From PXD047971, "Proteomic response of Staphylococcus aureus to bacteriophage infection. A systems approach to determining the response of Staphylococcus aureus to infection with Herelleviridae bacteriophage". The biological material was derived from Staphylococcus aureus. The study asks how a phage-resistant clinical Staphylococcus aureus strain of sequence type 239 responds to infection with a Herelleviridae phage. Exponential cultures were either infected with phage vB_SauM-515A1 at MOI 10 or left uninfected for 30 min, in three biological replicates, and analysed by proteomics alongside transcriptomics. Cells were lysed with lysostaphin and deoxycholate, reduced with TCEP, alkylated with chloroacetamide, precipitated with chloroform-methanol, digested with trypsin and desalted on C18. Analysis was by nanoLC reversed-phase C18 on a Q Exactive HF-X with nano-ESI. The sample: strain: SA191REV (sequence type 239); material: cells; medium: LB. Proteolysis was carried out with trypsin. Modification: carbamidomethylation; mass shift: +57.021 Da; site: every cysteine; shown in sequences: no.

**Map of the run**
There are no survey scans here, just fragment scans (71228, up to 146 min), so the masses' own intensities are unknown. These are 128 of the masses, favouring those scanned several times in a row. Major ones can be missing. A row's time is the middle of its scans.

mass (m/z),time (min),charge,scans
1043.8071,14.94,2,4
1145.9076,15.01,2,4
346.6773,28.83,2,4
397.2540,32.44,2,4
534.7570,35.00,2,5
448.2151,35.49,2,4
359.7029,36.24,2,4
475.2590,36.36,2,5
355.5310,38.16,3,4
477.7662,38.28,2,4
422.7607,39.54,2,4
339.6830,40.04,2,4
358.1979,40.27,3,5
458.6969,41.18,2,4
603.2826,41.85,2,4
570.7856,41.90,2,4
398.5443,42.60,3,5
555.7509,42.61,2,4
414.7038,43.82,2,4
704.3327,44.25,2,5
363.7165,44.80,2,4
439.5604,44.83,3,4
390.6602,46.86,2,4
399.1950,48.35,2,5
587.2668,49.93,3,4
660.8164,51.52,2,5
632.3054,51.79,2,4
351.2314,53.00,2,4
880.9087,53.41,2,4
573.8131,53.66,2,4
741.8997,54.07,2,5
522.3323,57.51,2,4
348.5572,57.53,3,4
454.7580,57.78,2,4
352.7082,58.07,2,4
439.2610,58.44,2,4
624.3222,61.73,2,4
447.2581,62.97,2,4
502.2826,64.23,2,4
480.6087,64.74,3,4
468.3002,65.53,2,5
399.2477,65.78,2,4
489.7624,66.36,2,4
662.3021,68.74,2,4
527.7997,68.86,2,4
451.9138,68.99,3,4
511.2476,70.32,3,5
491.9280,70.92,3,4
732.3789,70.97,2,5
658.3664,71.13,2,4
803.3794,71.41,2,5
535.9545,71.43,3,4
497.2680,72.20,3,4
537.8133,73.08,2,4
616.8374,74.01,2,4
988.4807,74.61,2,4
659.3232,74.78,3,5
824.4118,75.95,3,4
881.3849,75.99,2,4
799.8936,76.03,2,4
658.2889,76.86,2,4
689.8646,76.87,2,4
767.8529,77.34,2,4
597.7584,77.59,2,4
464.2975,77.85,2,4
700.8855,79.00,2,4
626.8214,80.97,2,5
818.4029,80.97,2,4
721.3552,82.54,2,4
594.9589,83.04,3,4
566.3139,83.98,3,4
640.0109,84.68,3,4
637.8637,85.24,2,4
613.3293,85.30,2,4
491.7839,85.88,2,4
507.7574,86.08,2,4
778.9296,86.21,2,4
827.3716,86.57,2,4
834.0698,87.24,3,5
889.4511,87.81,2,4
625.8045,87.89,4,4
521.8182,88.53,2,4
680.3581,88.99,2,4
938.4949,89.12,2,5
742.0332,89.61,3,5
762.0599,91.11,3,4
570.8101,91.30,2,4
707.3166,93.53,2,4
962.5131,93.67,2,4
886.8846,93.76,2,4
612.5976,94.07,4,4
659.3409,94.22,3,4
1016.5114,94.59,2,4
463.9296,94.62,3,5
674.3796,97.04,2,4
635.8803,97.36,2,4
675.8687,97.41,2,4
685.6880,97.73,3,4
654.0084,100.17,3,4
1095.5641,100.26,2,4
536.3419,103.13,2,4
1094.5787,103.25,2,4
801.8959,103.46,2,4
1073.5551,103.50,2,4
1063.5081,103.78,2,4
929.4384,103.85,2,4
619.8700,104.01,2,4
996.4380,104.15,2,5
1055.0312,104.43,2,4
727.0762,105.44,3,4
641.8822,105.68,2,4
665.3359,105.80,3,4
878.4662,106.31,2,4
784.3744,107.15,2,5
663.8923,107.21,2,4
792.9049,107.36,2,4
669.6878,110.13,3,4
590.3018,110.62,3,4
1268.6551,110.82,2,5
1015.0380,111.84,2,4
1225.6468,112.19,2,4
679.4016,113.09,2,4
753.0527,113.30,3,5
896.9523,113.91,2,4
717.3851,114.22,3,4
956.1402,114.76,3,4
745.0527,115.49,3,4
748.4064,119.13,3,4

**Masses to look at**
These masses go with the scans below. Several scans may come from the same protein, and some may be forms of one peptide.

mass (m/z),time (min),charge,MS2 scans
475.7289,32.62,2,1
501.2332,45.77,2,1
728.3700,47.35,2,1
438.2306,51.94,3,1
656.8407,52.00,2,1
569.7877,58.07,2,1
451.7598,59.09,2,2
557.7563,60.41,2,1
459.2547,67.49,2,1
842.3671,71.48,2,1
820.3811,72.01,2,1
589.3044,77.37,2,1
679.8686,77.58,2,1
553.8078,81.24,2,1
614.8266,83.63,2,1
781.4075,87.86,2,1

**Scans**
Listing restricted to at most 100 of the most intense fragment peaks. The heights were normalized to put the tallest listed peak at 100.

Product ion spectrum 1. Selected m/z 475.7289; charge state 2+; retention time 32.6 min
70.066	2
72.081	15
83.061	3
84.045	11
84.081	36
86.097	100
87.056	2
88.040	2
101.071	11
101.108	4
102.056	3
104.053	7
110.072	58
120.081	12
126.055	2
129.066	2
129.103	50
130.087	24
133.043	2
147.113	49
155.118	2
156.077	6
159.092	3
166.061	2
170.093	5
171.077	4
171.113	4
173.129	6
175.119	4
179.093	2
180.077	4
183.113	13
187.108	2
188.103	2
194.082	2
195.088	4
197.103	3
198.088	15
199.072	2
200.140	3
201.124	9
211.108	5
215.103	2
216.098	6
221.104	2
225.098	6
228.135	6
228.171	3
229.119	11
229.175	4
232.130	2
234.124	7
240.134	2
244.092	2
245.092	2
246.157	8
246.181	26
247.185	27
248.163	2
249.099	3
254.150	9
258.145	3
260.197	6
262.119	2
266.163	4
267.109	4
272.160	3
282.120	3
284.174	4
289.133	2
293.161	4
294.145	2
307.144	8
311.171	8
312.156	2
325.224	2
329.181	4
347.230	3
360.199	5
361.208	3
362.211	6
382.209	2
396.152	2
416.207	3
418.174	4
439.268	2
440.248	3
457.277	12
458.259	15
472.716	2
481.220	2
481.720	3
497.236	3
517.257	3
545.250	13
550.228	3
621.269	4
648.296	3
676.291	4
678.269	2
Putative peptide: no reliable match

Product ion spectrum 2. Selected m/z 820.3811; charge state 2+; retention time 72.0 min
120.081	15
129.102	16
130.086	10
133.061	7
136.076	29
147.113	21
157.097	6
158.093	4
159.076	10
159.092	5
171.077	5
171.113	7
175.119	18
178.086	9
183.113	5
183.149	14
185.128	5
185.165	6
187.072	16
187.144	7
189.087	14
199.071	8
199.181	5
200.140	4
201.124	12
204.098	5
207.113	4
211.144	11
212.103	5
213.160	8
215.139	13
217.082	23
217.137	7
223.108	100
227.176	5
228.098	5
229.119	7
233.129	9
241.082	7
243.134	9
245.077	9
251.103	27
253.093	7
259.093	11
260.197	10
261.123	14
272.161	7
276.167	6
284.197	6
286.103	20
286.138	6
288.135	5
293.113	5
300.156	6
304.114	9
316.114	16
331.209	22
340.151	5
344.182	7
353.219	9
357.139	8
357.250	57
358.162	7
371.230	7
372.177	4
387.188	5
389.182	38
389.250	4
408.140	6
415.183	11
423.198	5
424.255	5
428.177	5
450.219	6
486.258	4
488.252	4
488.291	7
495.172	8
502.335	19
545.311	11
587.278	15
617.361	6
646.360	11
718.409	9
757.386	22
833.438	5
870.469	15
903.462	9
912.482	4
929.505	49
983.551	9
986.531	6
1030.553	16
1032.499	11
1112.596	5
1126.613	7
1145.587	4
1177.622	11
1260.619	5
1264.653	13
Putative peptide: SYEDLEEQTGMPLK
Confidence in the match: very high
Lower-ranked matches: none in contention
From: nitrate reductase (quinone) (narZ, A0AA40JMV9)
Identified fragments: 129.102 y1-H2O; 130.086 y1-NH3; 136.076 Y immonium; 147.113 y1; 223.108 a2; 251.103 b2; 260.197 y2; 340.151 internal-EDL-H2O; 357.250 y3; 358.162 internal-EDL; 372.177 internal-LEE; 408.140 internal-YED; 488.291 y4; 495.172 b4; 545.311 y5; 646.360 y6; 757.386 y7-NH3; 903.462 y8; 1032.499 y9; 1145.587 y10; 1260.619 y11

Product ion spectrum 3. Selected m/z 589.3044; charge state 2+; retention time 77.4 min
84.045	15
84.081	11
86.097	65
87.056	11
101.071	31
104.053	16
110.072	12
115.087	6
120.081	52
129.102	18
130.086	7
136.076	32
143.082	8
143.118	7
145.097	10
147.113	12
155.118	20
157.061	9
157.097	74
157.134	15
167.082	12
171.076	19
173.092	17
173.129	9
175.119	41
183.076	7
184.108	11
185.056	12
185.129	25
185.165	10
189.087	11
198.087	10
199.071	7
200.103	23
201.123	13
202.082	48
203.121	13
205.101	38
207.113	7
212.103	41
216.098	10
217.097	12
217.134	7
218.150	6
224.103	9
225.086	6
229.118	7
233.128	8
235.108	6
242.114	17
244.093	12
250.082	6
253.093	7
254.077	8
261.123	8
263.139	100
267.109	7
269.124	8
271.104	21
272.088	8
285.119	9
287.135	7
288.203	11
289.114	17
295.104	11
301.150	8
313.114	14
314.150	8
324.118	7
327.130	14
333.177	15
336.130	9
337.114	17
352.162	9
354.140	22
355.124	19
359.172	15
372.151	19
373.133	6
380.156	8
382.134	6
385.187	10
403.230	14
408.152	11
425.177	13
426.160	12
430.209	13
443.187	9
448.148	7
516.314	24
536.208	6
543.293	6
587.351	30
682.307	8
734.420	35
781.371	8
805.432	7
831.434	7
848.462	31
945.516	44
Putative peptide: TMPNFAIVER
Confidence in the match: very high
Lower-ranked matches: none in contention
From: nitrate reductase (quinone) (narZ, A0AA40JMV9)
Identified fragments: 84.045 E-H2O immonium; 86.097 L/I immonium; 87.056 N immonium; 104.053 M immonium; 120.081 F immonium; 175.119 y1; 205.101 a2; 287.135 y2-NH3; 359.172 internal-PNF; 403.230 y3; 430.209 internal-PNFA; 516.314 y4; 543.293 internal-PNFAI; 587.351 y5; 734.420 y6; 831.434 y7-NH3; 848.462 y7; 945.516 y8

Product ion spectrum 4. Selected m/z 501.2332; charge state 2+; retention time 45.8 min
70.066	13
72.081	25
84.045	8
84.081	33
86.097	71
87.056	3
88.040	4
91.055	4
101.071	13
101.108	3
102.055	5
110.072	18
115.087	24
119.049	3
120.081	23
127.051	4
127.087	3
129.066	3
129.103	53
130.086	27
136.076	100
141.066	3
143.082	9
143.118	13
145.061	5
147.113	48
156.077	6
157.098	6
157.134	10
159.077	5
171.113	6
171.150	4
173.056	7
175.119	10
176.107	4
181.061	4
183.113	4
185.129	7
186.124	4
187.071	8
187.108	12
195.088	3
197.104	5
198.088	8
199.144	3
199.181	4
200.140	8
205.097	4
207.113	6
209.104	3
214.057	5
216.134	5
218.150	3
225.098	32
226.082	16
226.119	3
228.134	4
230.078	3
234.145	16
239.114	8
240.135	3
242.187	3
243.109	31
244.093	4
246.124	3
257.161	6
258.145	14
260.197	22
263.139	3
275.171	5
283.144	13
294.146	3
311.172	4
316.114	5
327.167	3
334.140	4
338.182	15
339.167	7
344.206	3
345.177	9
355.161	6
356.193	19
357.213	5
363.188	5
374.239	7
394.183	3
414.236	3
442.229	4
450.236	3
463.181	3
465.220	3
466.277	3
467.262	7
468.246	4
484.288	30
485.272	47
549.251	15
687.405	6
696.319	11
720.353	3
Putative peptide: AAYFGEESK
Confidence in the match: very high
Lower-ranked matches: none in contention
From: phosphoenolpyruvate--glycerone phosphotransferase (SAV0651, A0A0H3JY22)
Identified fragments: 84.045 E-H2O immonium; 84.081 K-NH3 immonium; 101.108 K immonium; 102.055 E immonium; 115.087 a2; 120.081 F immonium; 129.103 y1-H2O; 130.086 y1-NH3; 136.076 Y immonium; 143.082 b2; 147.113 y1; 216.134 y2-H2O; 234.145 y2; 316.114 internal-GEE; 334.140 internal-FGE; 345.177 y3-H2O; 363.188 y3; 463.181 internal-FGEE; 549.251 y5; 696.319 y6

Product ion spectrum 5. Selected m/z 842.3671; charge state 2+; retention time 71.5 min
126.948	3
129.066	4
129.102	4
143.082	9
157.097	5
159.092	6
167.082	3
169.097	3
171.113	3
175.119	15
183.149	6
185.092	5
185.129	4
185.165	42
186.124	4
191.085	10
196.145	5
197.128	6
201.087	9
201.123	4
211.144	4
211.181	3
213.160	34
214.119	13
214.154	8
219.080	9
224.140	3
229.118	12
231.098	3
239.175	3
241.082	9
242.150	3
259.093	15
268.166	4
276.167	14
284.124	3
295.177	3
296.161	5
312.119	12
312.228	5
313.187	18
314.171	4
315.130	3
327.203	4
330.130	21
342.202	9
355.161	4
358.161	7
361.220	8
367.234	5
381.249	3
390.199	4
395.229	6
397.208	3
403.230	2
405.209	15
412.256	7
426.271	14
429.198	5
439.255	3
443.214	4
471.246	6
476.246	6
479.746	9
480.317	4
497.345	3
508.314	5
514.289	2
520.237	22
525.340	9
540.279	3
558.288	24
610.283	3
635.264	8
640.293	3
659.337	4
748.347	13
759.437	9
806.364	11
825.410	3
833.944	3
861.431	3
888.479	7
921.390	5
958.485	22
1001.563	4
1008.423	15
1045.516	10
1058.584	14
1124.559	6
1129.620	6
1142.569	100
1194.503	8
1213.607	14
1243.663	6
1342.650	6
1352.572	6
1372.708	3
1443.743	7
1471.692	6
Putative peptide: SMLGTWSDTNDDSVR
Confidence in the match: high
Lower-ranked matches: none in contention
From: nitrate reductase (quinone) (narZ, A0AA40JMV9)
Identified fragments: 159.092 W immonium; 175.119 y1; 191.085 a2; 219.080 b2; 361.220 y3; 476.246 y4; 806.364 y7; 921.390 y8; 1008.423 y9; 1194.503 y10; 1352.572 y12
Apparently also in the isolation window: LVEEAPSPILDDETR (2+), giving 213.160 b2; 276.167 y2; 342.202 b3; 405.209 y3; 471.246 b4; 520.237 y4; 635.264 y5; 748.347 y6; 861.431 y7; 958.485 y8; 1045.516 y9; 1142.569 y10; 1213.607 y11; 1342.650 y12; 1471.692 y13

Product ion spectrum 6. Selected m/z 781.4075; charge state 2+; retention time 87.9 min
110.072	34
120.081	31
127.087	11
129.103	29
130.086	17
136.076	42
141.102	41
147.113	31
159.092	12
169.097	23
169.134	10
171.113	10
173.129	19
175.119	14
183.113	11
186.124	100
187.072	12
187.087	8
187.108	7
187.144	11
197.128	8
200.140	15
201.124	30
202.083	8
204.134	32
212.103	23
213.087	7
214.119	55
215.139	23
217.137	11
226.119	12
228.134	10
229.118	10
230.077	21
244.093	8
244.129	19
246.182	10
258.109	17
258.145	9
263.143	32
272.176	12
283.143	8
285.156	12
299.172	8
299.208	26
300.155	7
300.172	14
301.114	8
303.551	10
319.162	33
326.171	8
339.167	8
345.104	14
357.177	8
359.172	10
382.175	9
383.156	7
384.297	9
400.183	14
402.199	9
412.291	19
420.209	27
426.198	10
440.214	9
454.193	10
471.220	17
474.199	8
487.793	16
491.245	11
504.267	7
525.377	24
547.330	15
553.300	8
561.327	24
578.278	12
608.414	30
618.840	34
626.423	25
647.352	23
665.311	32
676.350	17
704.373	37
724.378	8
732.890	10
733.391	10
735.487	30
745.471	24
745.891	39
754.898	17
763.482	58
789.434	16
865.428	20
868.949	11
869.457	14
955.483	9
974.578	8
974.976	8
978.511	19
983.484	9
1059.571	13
Putative peptide: NVADAILSISSATN[Deamidated]GK
Confidence in the match: very high
Lower-ranked matches: none in contention
From: nitrate reductase (quinone) (narZ, A0AA40JMV9)
Identified fragments: 129.103 y1-H2O; 130.086 y1-NH3; 147.113 y1; 186.124 a2; 187.108 y2-NH3; 204.134 y2; 214.119 b2; 258.109 internal-ADA; 285.156 b3; 300.155 internal-DAI; 319.162 y3; 357.177 internal-VADA; 382.175 b4-H2O; 383.156 b4-NH3; 400.183 b4; 402.199 y4-H2O; 420.209 y4; 454.193 b5-NH3; 471.220 b5; 491.245 y5; 578.278 y6; 665.311 y7; 865.428 y9; 978.511 y10

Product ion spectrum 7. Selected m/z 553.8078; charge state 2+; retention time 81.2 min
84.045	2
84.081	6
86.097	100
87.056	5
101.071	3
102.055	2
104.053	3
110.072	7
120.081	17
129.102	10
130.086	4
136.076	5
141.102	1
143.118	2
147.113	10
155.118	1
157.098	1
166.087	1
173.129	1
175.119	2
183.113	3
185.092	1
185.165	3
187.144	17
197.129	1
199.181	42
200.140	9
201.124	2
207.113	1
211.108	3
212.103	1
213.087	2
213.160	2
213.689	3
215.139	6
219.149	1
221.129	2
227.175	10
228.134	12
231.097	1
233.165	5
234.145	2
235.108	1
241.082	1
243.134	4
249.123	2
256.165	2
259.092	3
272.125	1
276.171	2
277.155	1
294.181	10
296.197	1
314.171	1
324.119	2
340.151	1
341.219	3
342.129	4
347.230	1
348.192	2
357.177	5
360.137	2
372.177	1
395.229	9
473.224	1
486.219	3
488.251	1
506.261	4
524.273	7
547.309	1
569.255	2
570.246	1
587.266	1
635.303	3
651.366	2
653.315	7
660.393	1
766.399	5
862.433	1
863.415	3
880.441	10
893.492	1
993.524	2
Putative peptide: LLNLEETFK
Confidence in the match: very high
Lower-ranked matches: none in contention
From: phosphoenolpyruvate--glycerone phosphotransferase (SAV0651, A0A0H3JY22)
Identified fragments: 84.045 E-H2O immonium; 84.081 K-NH3 immonium; 86.097 L/I immonium; 87.056 N immonium; 102.055 E immonium; 120.081 F immonium; 129.102 y1-H2O; 130.086 y1-NH3; 147.113 y1; 199.181 a2; 200.140 internal-LN-CO; 213.087 internal-ET-H2O; 215.139 internal-LE-CO; 221.129 internal-TF-CO; 227.175 b2; 228.134 internal-LN; 231.097 internal-ET; 241.082 internal-EE-H2O; 243.134 internal-LE; 249.123 internal-TF; 259.092 internal-EE; 276.171 y2-H2O; 277.155 y2-NH3; 294.181 y2; 341.219 b3; 357.177 internal-NLE; 372.177 internal-LEE; 395.229 y3; 473.224 internal-LEET; 486.219 internal-NLEE; 506.261 y4-H2O; 524.273 y4; 635.303 y5-H2O; 653.315 y5; 766.399 y6; 862.433 y7-H2O; 863.415 y7-NH3; 880.441 y7; 993.524 y8

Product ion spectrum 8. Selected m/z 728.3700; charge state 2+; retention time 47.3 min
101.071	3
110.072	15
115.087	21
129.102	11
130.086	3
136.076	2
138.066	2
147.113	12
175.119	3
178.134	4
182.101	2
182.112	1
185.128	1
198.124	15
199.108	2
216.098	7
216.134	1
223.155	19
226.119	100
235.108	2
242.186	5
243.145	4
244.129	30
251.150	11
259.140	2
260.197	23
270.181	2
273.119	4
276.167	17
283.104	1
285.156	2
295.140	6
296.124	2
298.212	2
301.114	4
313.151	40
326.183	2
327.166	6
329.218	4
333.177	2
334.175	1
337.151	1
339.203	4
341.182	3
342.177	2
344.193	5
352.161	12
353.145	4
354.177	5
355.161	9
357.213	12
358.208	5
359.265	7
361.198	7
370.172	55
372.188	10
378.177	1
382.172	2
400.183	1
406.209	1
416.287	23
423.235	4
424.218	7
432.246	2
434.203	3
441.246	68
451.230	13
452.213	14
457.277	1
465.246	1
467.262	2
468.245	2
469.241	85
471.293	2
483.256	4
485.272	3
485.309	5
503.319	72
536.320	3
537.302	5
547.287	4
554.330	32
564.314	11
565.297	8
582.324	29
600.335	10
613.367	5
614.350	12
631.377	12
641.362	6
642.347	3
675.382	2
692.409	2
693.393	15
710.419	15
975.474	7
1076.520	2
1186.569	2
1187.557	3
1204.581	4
Putative peptide: HIQTPGSEITDTR selected as M+1
Confidence in the match: low
Lower-ranked matches: none in contention
From: nitrate reductase (quinone) (narZ, A0AA40JMV9), if the peptide is right
Identified fragments: 101.071 Q immonium; 110.072 H immonium; 175.119 y1; 223.155 a2; 251.150 b2; 259.140 y2-NH3; 276.167 y2; 361.198 b3-H2O; 975.474 y9; 1076.520 y10; 1186.569 y11-H2O; 1187.557 y11-NH3; 1204.581 y11

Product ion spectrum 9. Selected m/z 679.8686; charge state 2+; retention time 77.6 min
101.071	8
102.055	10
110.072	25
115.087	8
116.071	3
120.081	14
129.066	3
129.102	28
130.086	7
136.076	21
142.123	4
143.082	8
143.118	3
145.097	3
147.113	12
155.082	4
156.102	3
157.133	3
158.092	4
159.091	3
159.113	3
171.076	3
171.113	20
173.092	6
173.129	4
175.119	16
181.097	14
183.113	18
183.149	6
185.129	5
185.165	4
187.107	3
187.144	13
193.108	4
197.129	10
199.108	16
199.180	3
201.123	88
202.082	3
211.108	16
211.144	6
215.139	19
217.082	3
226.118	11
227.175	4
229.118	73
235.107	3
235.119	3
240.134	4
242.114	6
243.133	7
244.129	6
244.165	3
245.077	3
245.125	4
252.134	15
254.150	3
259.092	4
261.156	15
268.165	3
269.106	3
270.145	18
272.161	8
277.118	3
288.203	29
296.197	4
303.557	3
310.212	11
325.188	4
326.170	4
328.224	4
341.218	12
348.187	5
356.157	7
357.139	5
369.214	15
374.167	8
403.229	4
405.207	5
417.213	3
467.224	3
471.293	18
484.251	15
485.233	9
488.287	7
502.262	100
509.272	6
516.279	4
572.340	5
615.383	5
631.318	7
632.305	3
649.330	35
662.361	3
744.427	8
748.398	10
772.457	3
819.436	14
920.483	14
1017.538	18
Putative peptide: EVIPTAVFPGSNK
Confidence in the match: very high
Lower-ranked matches: none in contention
From: nitrate reductase (quinone) (narZ, A0AA40JMV9)
Identified fragments: 102.055 a1; 120.081 F immonium; 129.102 y1-H2O; 130.086 y1-NH3; 143.118 internal-AV-CO; 145.097 internal-TA-CO; 147.113 y1; 155.082 internal-PG; 171.113 internal-AV; 173.092 internal-TA; 181.097 internal-PT-H2O; 183.149 internal-IP-CO; 199.108 internal-PT; 201.123 a2; 202.082 internal-SN; 211.108 b2-H2O; 211.144 internal-IP; 229.118 b2; 242.114 internal-PGS; 244.129 y2-NH3; 252.134 internal-PTA-H2O; 254.150 internal-TAV-H2O; 261.156 y2; 270.145 internal-PTA; 272.161 internal-TAV; 310.212 internal-VIP; 348.187 y3; 356.157 internal-PGSN; 369.214 internal-PTAV; 405.207 y4; 484.251 y5-H2O; 485.233 y5-NH3; 502.262 y5; 509.272 y10^2+; 516.279 internal-PTAVF; 631.318 y6-H2O; 632.305 y6-NH3; 649.330 y6; 748.398 y7; 819.436 y8; 920.483 y9; 1017.538 y10

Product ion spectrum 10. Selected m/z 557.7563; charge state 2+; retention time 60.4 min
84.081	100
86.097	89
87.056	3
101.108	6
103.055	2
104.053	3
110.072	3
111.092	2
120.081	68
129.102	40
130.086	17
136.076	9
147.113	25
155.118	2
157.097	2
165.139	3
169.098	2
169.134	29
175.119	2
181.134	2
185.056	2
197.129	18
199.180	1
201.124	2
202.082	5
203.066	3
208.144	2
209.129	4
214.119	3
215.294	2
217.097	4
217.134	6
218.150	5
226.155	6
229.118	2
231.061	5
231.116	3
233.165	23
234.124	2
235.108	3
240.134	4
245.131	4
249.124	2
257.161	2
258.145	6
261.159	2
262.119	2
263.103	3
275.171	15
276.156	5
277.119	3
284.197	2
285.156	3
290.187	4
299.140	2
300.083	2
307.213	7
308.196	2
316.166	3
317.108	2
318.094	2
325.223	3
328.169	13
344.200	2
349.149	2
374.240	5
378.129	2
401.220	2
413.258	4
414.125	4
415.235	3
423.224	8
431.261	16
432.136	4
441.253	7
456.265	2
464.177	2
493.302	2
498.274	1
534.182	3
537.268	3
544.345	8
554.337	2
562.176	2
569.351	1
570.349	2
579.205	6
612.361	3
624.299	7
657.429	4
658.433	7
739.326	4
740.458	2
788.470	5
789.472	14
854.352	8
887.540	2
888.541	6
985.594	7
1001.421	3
Putative peptide: LFDNSDFEK
Confidence in the match: moderate
Lower-ranked matches: none in contention
From: GNAT family N-acetyltransferase (LB359_09605, A0AAW4Y8S0), if the peptide is right
Identified fragments: 84.081 K-NH3 immonium; 86.097 L/I immonium; 87.056 N immonium; 101.108 K immonium; 120.081 F immonium; 129.102 y1-H2O; 130.086 y1-NH3; 147.113 y1; 233.165 a2; 258.145 y2-H2O; 261.159 b2; 276.156 y2; 317.108 internal-DNS; 423.224 y3; 432.136 internal-DNSD; 464.177 internal-FDNS; 739.326 y6; 854.352 y7; 1001.421 y8
Apparently also in the isolation window: KPVMLIGVGAK (2+), giving 218.150 y2; 226.155 b2; 275.171 y3; 325.223 b3; 374.240 y4; 431.261 y5; 456.265 b4; 544.345 y6; 569.351 b5; 657.429 y7; 788.470 y8; 887.540 y9

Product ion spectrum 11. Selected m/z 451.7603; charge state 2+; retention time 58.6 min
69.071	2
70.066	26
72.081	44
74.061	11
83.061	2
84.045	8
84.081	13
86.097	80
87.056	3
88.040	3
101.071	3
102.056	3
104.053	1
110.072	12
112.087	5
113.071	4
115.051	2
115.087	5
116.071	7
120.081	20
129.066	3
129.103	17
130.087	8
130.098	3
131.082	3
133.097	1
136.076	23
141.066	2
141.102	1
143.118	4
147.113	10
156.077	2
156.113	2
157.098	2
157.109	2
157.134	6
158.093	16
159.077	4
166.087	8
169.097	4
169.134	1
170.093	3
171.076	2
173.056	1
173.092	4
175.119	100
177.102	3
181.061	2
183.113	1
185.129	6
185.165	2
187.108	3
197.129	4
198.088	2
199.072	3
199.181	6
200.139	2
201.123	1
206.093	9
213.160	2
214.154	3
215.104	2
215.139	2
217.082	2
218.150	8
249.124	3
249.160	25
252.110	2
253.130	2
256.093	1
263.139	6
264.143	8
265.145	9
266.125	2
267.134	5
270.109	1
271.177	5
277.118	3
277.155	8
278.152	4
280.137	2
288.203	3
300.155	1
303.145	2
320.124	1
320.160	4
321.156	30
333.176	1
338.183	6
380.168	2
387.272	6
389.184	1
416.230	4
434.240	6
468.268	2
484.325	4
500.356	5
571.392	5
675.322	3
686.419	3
Putative peptide: GGTDALVLR selected as M+1
Confidence in the match: very high
Lower-ranked matches: none in contention
From: nitrate reductase (quinone) (narZ, A0AA40JMV9)
Identified fragments: 72.081 V immonium; 74.061 T immonium; 86.097 L/I immonium; 87.056 a2; 88.040 D immonium; 112.087 R-NH3 immonium; 115.051 b2; 157.109 y1-H2O; 158.093 y1-NH3; 175.119 y1; 198.088 b3-H2O; 271.177 y2-NH3; 288.203 y2; 300.155 internal-DAL; 387.272 y3; 500.356 y4; 571.392 y5; 686.419 y6

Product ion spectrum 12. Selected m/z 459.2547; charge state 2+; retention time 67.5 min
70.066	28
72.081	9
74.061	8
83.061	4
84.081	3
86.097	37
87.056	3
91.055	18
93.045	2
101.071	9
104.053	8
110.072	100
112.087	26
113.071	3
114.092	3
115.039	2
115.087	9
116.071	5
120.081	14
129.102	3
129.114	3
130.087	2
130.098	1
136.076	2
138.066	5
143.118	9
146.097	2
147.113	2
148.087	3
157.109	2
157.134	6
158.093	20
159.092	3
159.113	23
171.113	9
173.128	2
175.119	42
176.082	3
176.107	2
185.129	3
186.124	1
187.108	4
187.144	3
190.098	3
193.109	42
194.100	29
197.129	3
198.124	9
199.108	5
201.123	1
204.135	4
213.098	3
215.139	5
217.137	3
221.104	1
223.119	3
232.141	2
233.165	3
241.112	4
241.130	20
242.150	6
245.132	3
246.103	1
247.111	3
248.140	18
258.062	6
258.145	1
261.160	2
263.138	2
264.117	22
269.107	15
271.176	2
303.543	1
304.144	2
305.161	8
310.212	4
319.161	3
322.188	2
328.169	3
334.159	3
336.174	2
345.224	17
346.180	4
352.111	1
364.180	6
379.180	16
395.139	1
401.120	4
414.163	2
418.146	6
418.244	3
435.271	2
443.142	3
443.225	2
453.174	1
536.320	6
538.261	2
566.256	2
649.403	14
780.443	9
Putative peptide: HMLTLFR
Confidence in the match: very high
Lower-ranked matches: none in contention
From: nitrate reductase (quinone) (narZ, A0AA40JMV9)
Identified fragments: 74.061 T immonium; 86.097 L/I immonium; 104.053 M immonium; 110.072 H immonium; 112.087 R-NH3 immonium; 120.081 F immonium; 129.114 R immonium; 157.109 y1-H2O; 158.093 y1-NH3; 175.119 y1; 241.112 a2; 269.107 b2; 305.161 y2-NH3; 322.188 y2; 328.169 internal-MLT-H2O; 346.180 internal-MLT; 364.180 b3-H2O; 418.244 y3-NH3; 435.271 y3; 536.320 y4; 649.403 y5; 780.443 y6

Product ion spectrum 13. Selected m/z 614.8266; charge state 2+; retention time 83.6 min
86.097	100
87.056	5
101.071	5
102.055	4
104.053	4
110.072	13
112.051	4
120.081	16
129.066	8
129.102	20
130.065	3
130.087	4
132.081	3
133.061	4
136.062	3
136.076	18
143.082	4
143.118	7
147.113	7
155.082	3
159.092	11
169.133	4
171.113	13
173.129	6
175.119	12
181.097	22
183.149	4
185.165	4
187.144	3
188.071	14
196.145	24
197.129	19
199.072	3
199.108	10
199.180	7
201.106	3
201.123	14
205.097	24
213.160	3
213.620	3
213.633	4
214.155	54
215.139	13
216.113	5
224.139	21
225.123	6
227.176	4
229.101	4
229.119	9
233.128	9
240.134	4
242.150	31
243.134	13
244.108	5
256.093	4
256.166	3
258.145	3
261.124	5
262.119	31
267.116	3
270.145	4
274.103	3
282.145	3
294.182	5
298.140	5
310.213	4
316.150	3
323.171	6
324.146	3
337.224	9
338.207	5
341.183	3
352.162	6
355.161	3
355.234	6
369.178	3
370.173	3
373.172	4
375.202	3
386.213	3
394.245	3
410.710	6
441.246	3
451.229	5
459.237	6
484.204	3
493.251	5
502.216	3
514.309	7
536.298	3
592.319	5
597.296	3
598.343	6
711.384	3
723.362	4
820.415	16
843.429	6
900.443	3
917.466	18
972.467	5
Putative peptide: PTLPPMVFGNR
Confidence in the match: very high
Lower-ranked matches: none in contention
From: nitrate reductase (quinone) (narZ, A0AA40JMV9)
Identified fragments: 86.097 L/I immonium; 87.056 N immonium; 104.053 M immonium; 120.081 F immonium; 171.113 a2; 175.119 y1; 181.097 b2-H2O; 199.108 b2; 294.182 b3-H2O; 410.710 y7^2+; 459.237 y8^2+; 493.251 y4; 592.319 y5; 723.362 y6; 820.415 y7; 900.443 y8-NH3; 917.466 y8

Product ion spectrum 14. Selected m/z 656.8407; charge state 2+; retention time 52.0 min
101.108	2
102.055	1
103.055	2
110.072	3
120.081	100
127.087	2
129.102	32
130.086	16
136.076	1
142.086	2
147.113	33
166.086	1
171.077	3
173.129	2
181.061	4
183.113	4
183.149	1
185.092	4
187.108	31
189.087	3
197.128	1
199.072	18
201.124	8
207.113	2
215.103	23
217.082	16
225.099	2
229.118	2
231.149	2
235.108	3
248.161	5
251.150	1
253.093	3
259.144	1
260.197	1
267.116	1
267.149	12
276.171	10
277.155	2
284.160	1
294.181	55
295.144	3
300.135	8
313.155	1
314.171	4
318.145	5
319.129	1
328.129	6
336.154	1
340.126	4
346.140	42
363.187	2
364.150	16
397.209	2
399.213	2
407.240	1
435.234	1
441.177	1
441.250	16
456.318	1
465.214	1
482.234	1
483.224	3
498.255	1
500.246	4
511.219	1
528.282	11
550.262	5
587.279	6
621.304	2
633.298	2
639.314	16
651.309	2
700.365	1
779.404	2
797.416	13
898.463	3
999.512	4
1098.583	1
Putative peptide: DVVTTPLSHDTK
Confidence in the match: very high
Lower-ranked matches: none in contention
From: nitrate reductase (quinone) (narZ, A0AA40JMV9)
Identified fragments: 101.108 K immonium; 110.072 H immonium; 129.102 y1-H2O; 130.086 y1-NH3; 147.113 y1; 187.108 a2; 215.103 b2; 248.161 y2; 314.171 b3; 340.126 internal-SHD; 363.187 y3; 397.209 b4-H2O; 399.213 y7^2+; 435.234 internal-PLSH; 482.234 y4-H2O; 483.224 y4-NH3; 498.255 b5-H2O; 500.246 y4; 550.262 internal-PLSHD; 587.279 y5; 651.309 internal-PLSHDT; 700.365 y6; 779.404 y7-H2O; 797.416 y7; 898.463 y8; 999.512 y9; 1098.583 y10

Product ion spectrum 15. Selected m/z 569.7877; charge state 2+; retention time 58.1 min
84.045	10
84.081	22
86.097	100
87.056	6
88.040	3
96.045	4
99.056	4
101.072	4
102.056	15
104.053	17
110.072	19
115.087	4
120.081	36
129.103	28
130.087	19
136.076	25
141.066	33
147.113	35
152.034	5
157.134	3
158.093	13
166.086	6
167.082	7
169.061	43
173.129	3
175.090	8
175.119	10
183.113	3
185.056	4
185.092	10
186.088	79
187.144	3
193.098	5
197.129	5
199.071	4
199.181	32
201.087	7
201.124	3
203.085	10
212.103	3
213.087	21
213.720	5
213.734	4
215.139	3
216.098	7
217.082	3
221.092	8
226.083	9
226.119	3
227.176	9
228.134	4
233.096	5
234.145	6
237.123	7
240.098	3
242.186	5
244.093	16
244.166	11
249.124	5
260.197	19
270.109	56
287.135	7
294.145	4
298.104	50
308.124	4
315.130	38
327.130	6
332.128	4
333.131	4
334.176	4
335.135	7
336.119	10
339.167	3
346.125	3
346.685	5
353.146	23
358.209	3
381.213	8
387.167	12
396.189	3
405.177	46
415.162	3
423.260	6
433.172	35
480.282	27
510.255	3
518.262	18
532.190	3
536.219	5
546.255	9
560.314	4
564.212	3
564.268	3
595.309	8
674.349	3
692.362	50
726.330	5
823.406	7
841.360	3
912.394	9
Putative peptide: LLADSEEFSK
Confidence in the match: very high
Lower-ranked matches: none in contention
From: GNAT family N-acetyltransferase (LB359_09605, A0AAW4Y8S0)
Identified fragments: 84.045 E-H2O immonium; 84.081 K-NH3 immonium; 86.097 L/I immonium; 88.040 D immonium; 102.056 E immonium; 120.081 F immonium; 129.103 y1-H2O; 130.087 y1-NH3; 147.113 y1; 199.181 a2; 227.176 b2; 234.145 y2; 346.125 internal-SEE; 381.213 y3; 510.255 y4; 726.330 y6; 841.360 y7; 912.394 y8
Apparently also in the isolation window: ANEMPDGYLK (2+), giving 186.088 b2; 260.197 y2; 315.130 b3; 423.260 y3; 480.282 y4; 595.309 y5; 692.362 y6; 823.406 y7

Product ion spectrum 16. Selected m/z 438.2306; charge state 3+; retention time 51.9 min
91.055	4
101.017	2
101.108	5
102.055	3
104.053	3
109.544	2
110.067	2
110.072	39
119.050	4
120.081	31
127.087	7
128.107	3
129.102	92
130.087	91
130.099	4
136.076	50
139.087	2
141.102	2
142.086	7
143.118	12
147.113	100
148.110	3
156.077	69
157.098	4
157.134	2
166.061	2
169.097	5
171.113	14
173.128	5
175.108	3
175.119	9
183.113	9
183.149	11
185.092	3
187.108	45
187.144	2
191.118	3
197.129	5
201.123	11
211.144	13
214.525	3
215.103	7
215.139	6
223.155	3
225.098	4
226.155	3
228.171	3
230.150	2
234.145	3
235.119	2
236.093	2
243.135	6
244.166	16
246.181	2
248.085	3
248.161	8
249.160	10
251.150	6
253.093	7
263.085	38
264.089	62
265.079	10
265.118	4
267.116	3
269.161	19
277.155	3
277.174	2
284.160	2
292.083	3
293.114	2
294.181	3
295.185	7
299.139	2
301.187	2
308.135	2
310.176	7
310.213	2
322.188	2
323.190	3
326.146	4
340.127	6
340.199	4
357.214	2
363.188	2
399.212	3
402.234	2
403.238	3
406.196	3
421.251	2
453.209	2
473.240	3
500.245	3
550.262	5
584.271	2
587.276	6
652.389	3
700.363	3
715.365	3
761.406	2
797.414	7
The same neutral mass as scan 14, at another charge and at about the same time. Recurring here: that scan's y1, y2, y3, y4, y5, y6, y7 and y7^2+.
Putative peptide: DVVTTPLSHDTK
Confidence in the match: very high
Lower-ranked matches: none in contention
From: nitrate reductase (quinone) (narZ, A0AA40JMV9)
Identified fragments: 101.108 K immonium; 110.072 H immonium; 129.102 y1-H2O; 130.087 y1-NH3; 147.113 y1; 187.108 a2; 215.103 b2; 230.150 y2-H2O; 248.161 y2; 340.127 internal-SHD; 363.188 y3; 399.212 y7^2+; 453.209 internal-LSHD; 500.245 y4; 550.262 internal-PLSHD; 587.276 y5; 700.363 y6; 797.414 y7

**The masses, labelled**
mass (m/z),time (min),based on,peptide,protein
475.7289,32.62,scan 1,unlabelled,-
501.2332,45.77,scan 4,AAYFGEESK,phosphoenolpyruvate--glycerone phosphotransferase (A0A0H3JY22)
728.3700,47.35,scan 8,HIQTPGSEITDTR selected as M+1 (uncertain),"narZ, if the peptide is right"
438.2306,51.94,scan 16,DVVTTPLSHDTK,narZ
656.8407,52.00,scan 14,DVVTTPLSHDTK,narZ
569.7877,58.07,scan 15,LLADSEEFSK,GNAT family N-acetyltransferase (A0AAW4Y8S0)
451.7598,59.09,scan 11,GGTDALVLR selected as M+1,narZ
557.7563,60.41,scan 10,LFDNSDFEK (uncertain),"GNAT family N-acetyltransferase (A0AAW4Y8S0), if the peptide is right"
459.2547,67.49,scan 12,HMLTLFR,narZ
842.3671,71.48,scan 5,SMLGTWSDTNDDSVR,narZ
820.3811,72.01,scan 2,SYEDLEEQTGMPLK,narZ
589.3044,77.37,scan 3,TMPNFAIVER,narZ
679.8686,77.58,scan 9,EVIPTAVFPGSNK,narZ
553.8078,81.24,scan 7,LLNLEETFK,phosphoenolpyruvate--glycerone phosphotransferase (A0A0H3JY22)
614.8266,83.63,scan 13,PTLPPMVFGNR,narZ
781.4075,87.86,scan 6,NVADAILSISSATN[Deamidated]GK,narZ

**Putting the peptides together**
- Scans 2, 3, 5, 6, 9, 11, 12, 13, 14 and 16: 9 peptides of nitrate reductase (quinone) (narZ, A0AA40JMV9). These scans cover residues 835-846, 871-880, 919-933, 944-959, 964-977, 999-1011, 1057-1067, 1073-1081 and 1100-1106 of its 1229 residues. Scan 8 may belong here too.
- Scans 4 and 7: 2 peptides of phosphoenolpyruvate--glycerone phosphotransferase (SAV0651, A0A0H3JY22). These scans cover residues 10-18 and 162-170 of its 194 residues.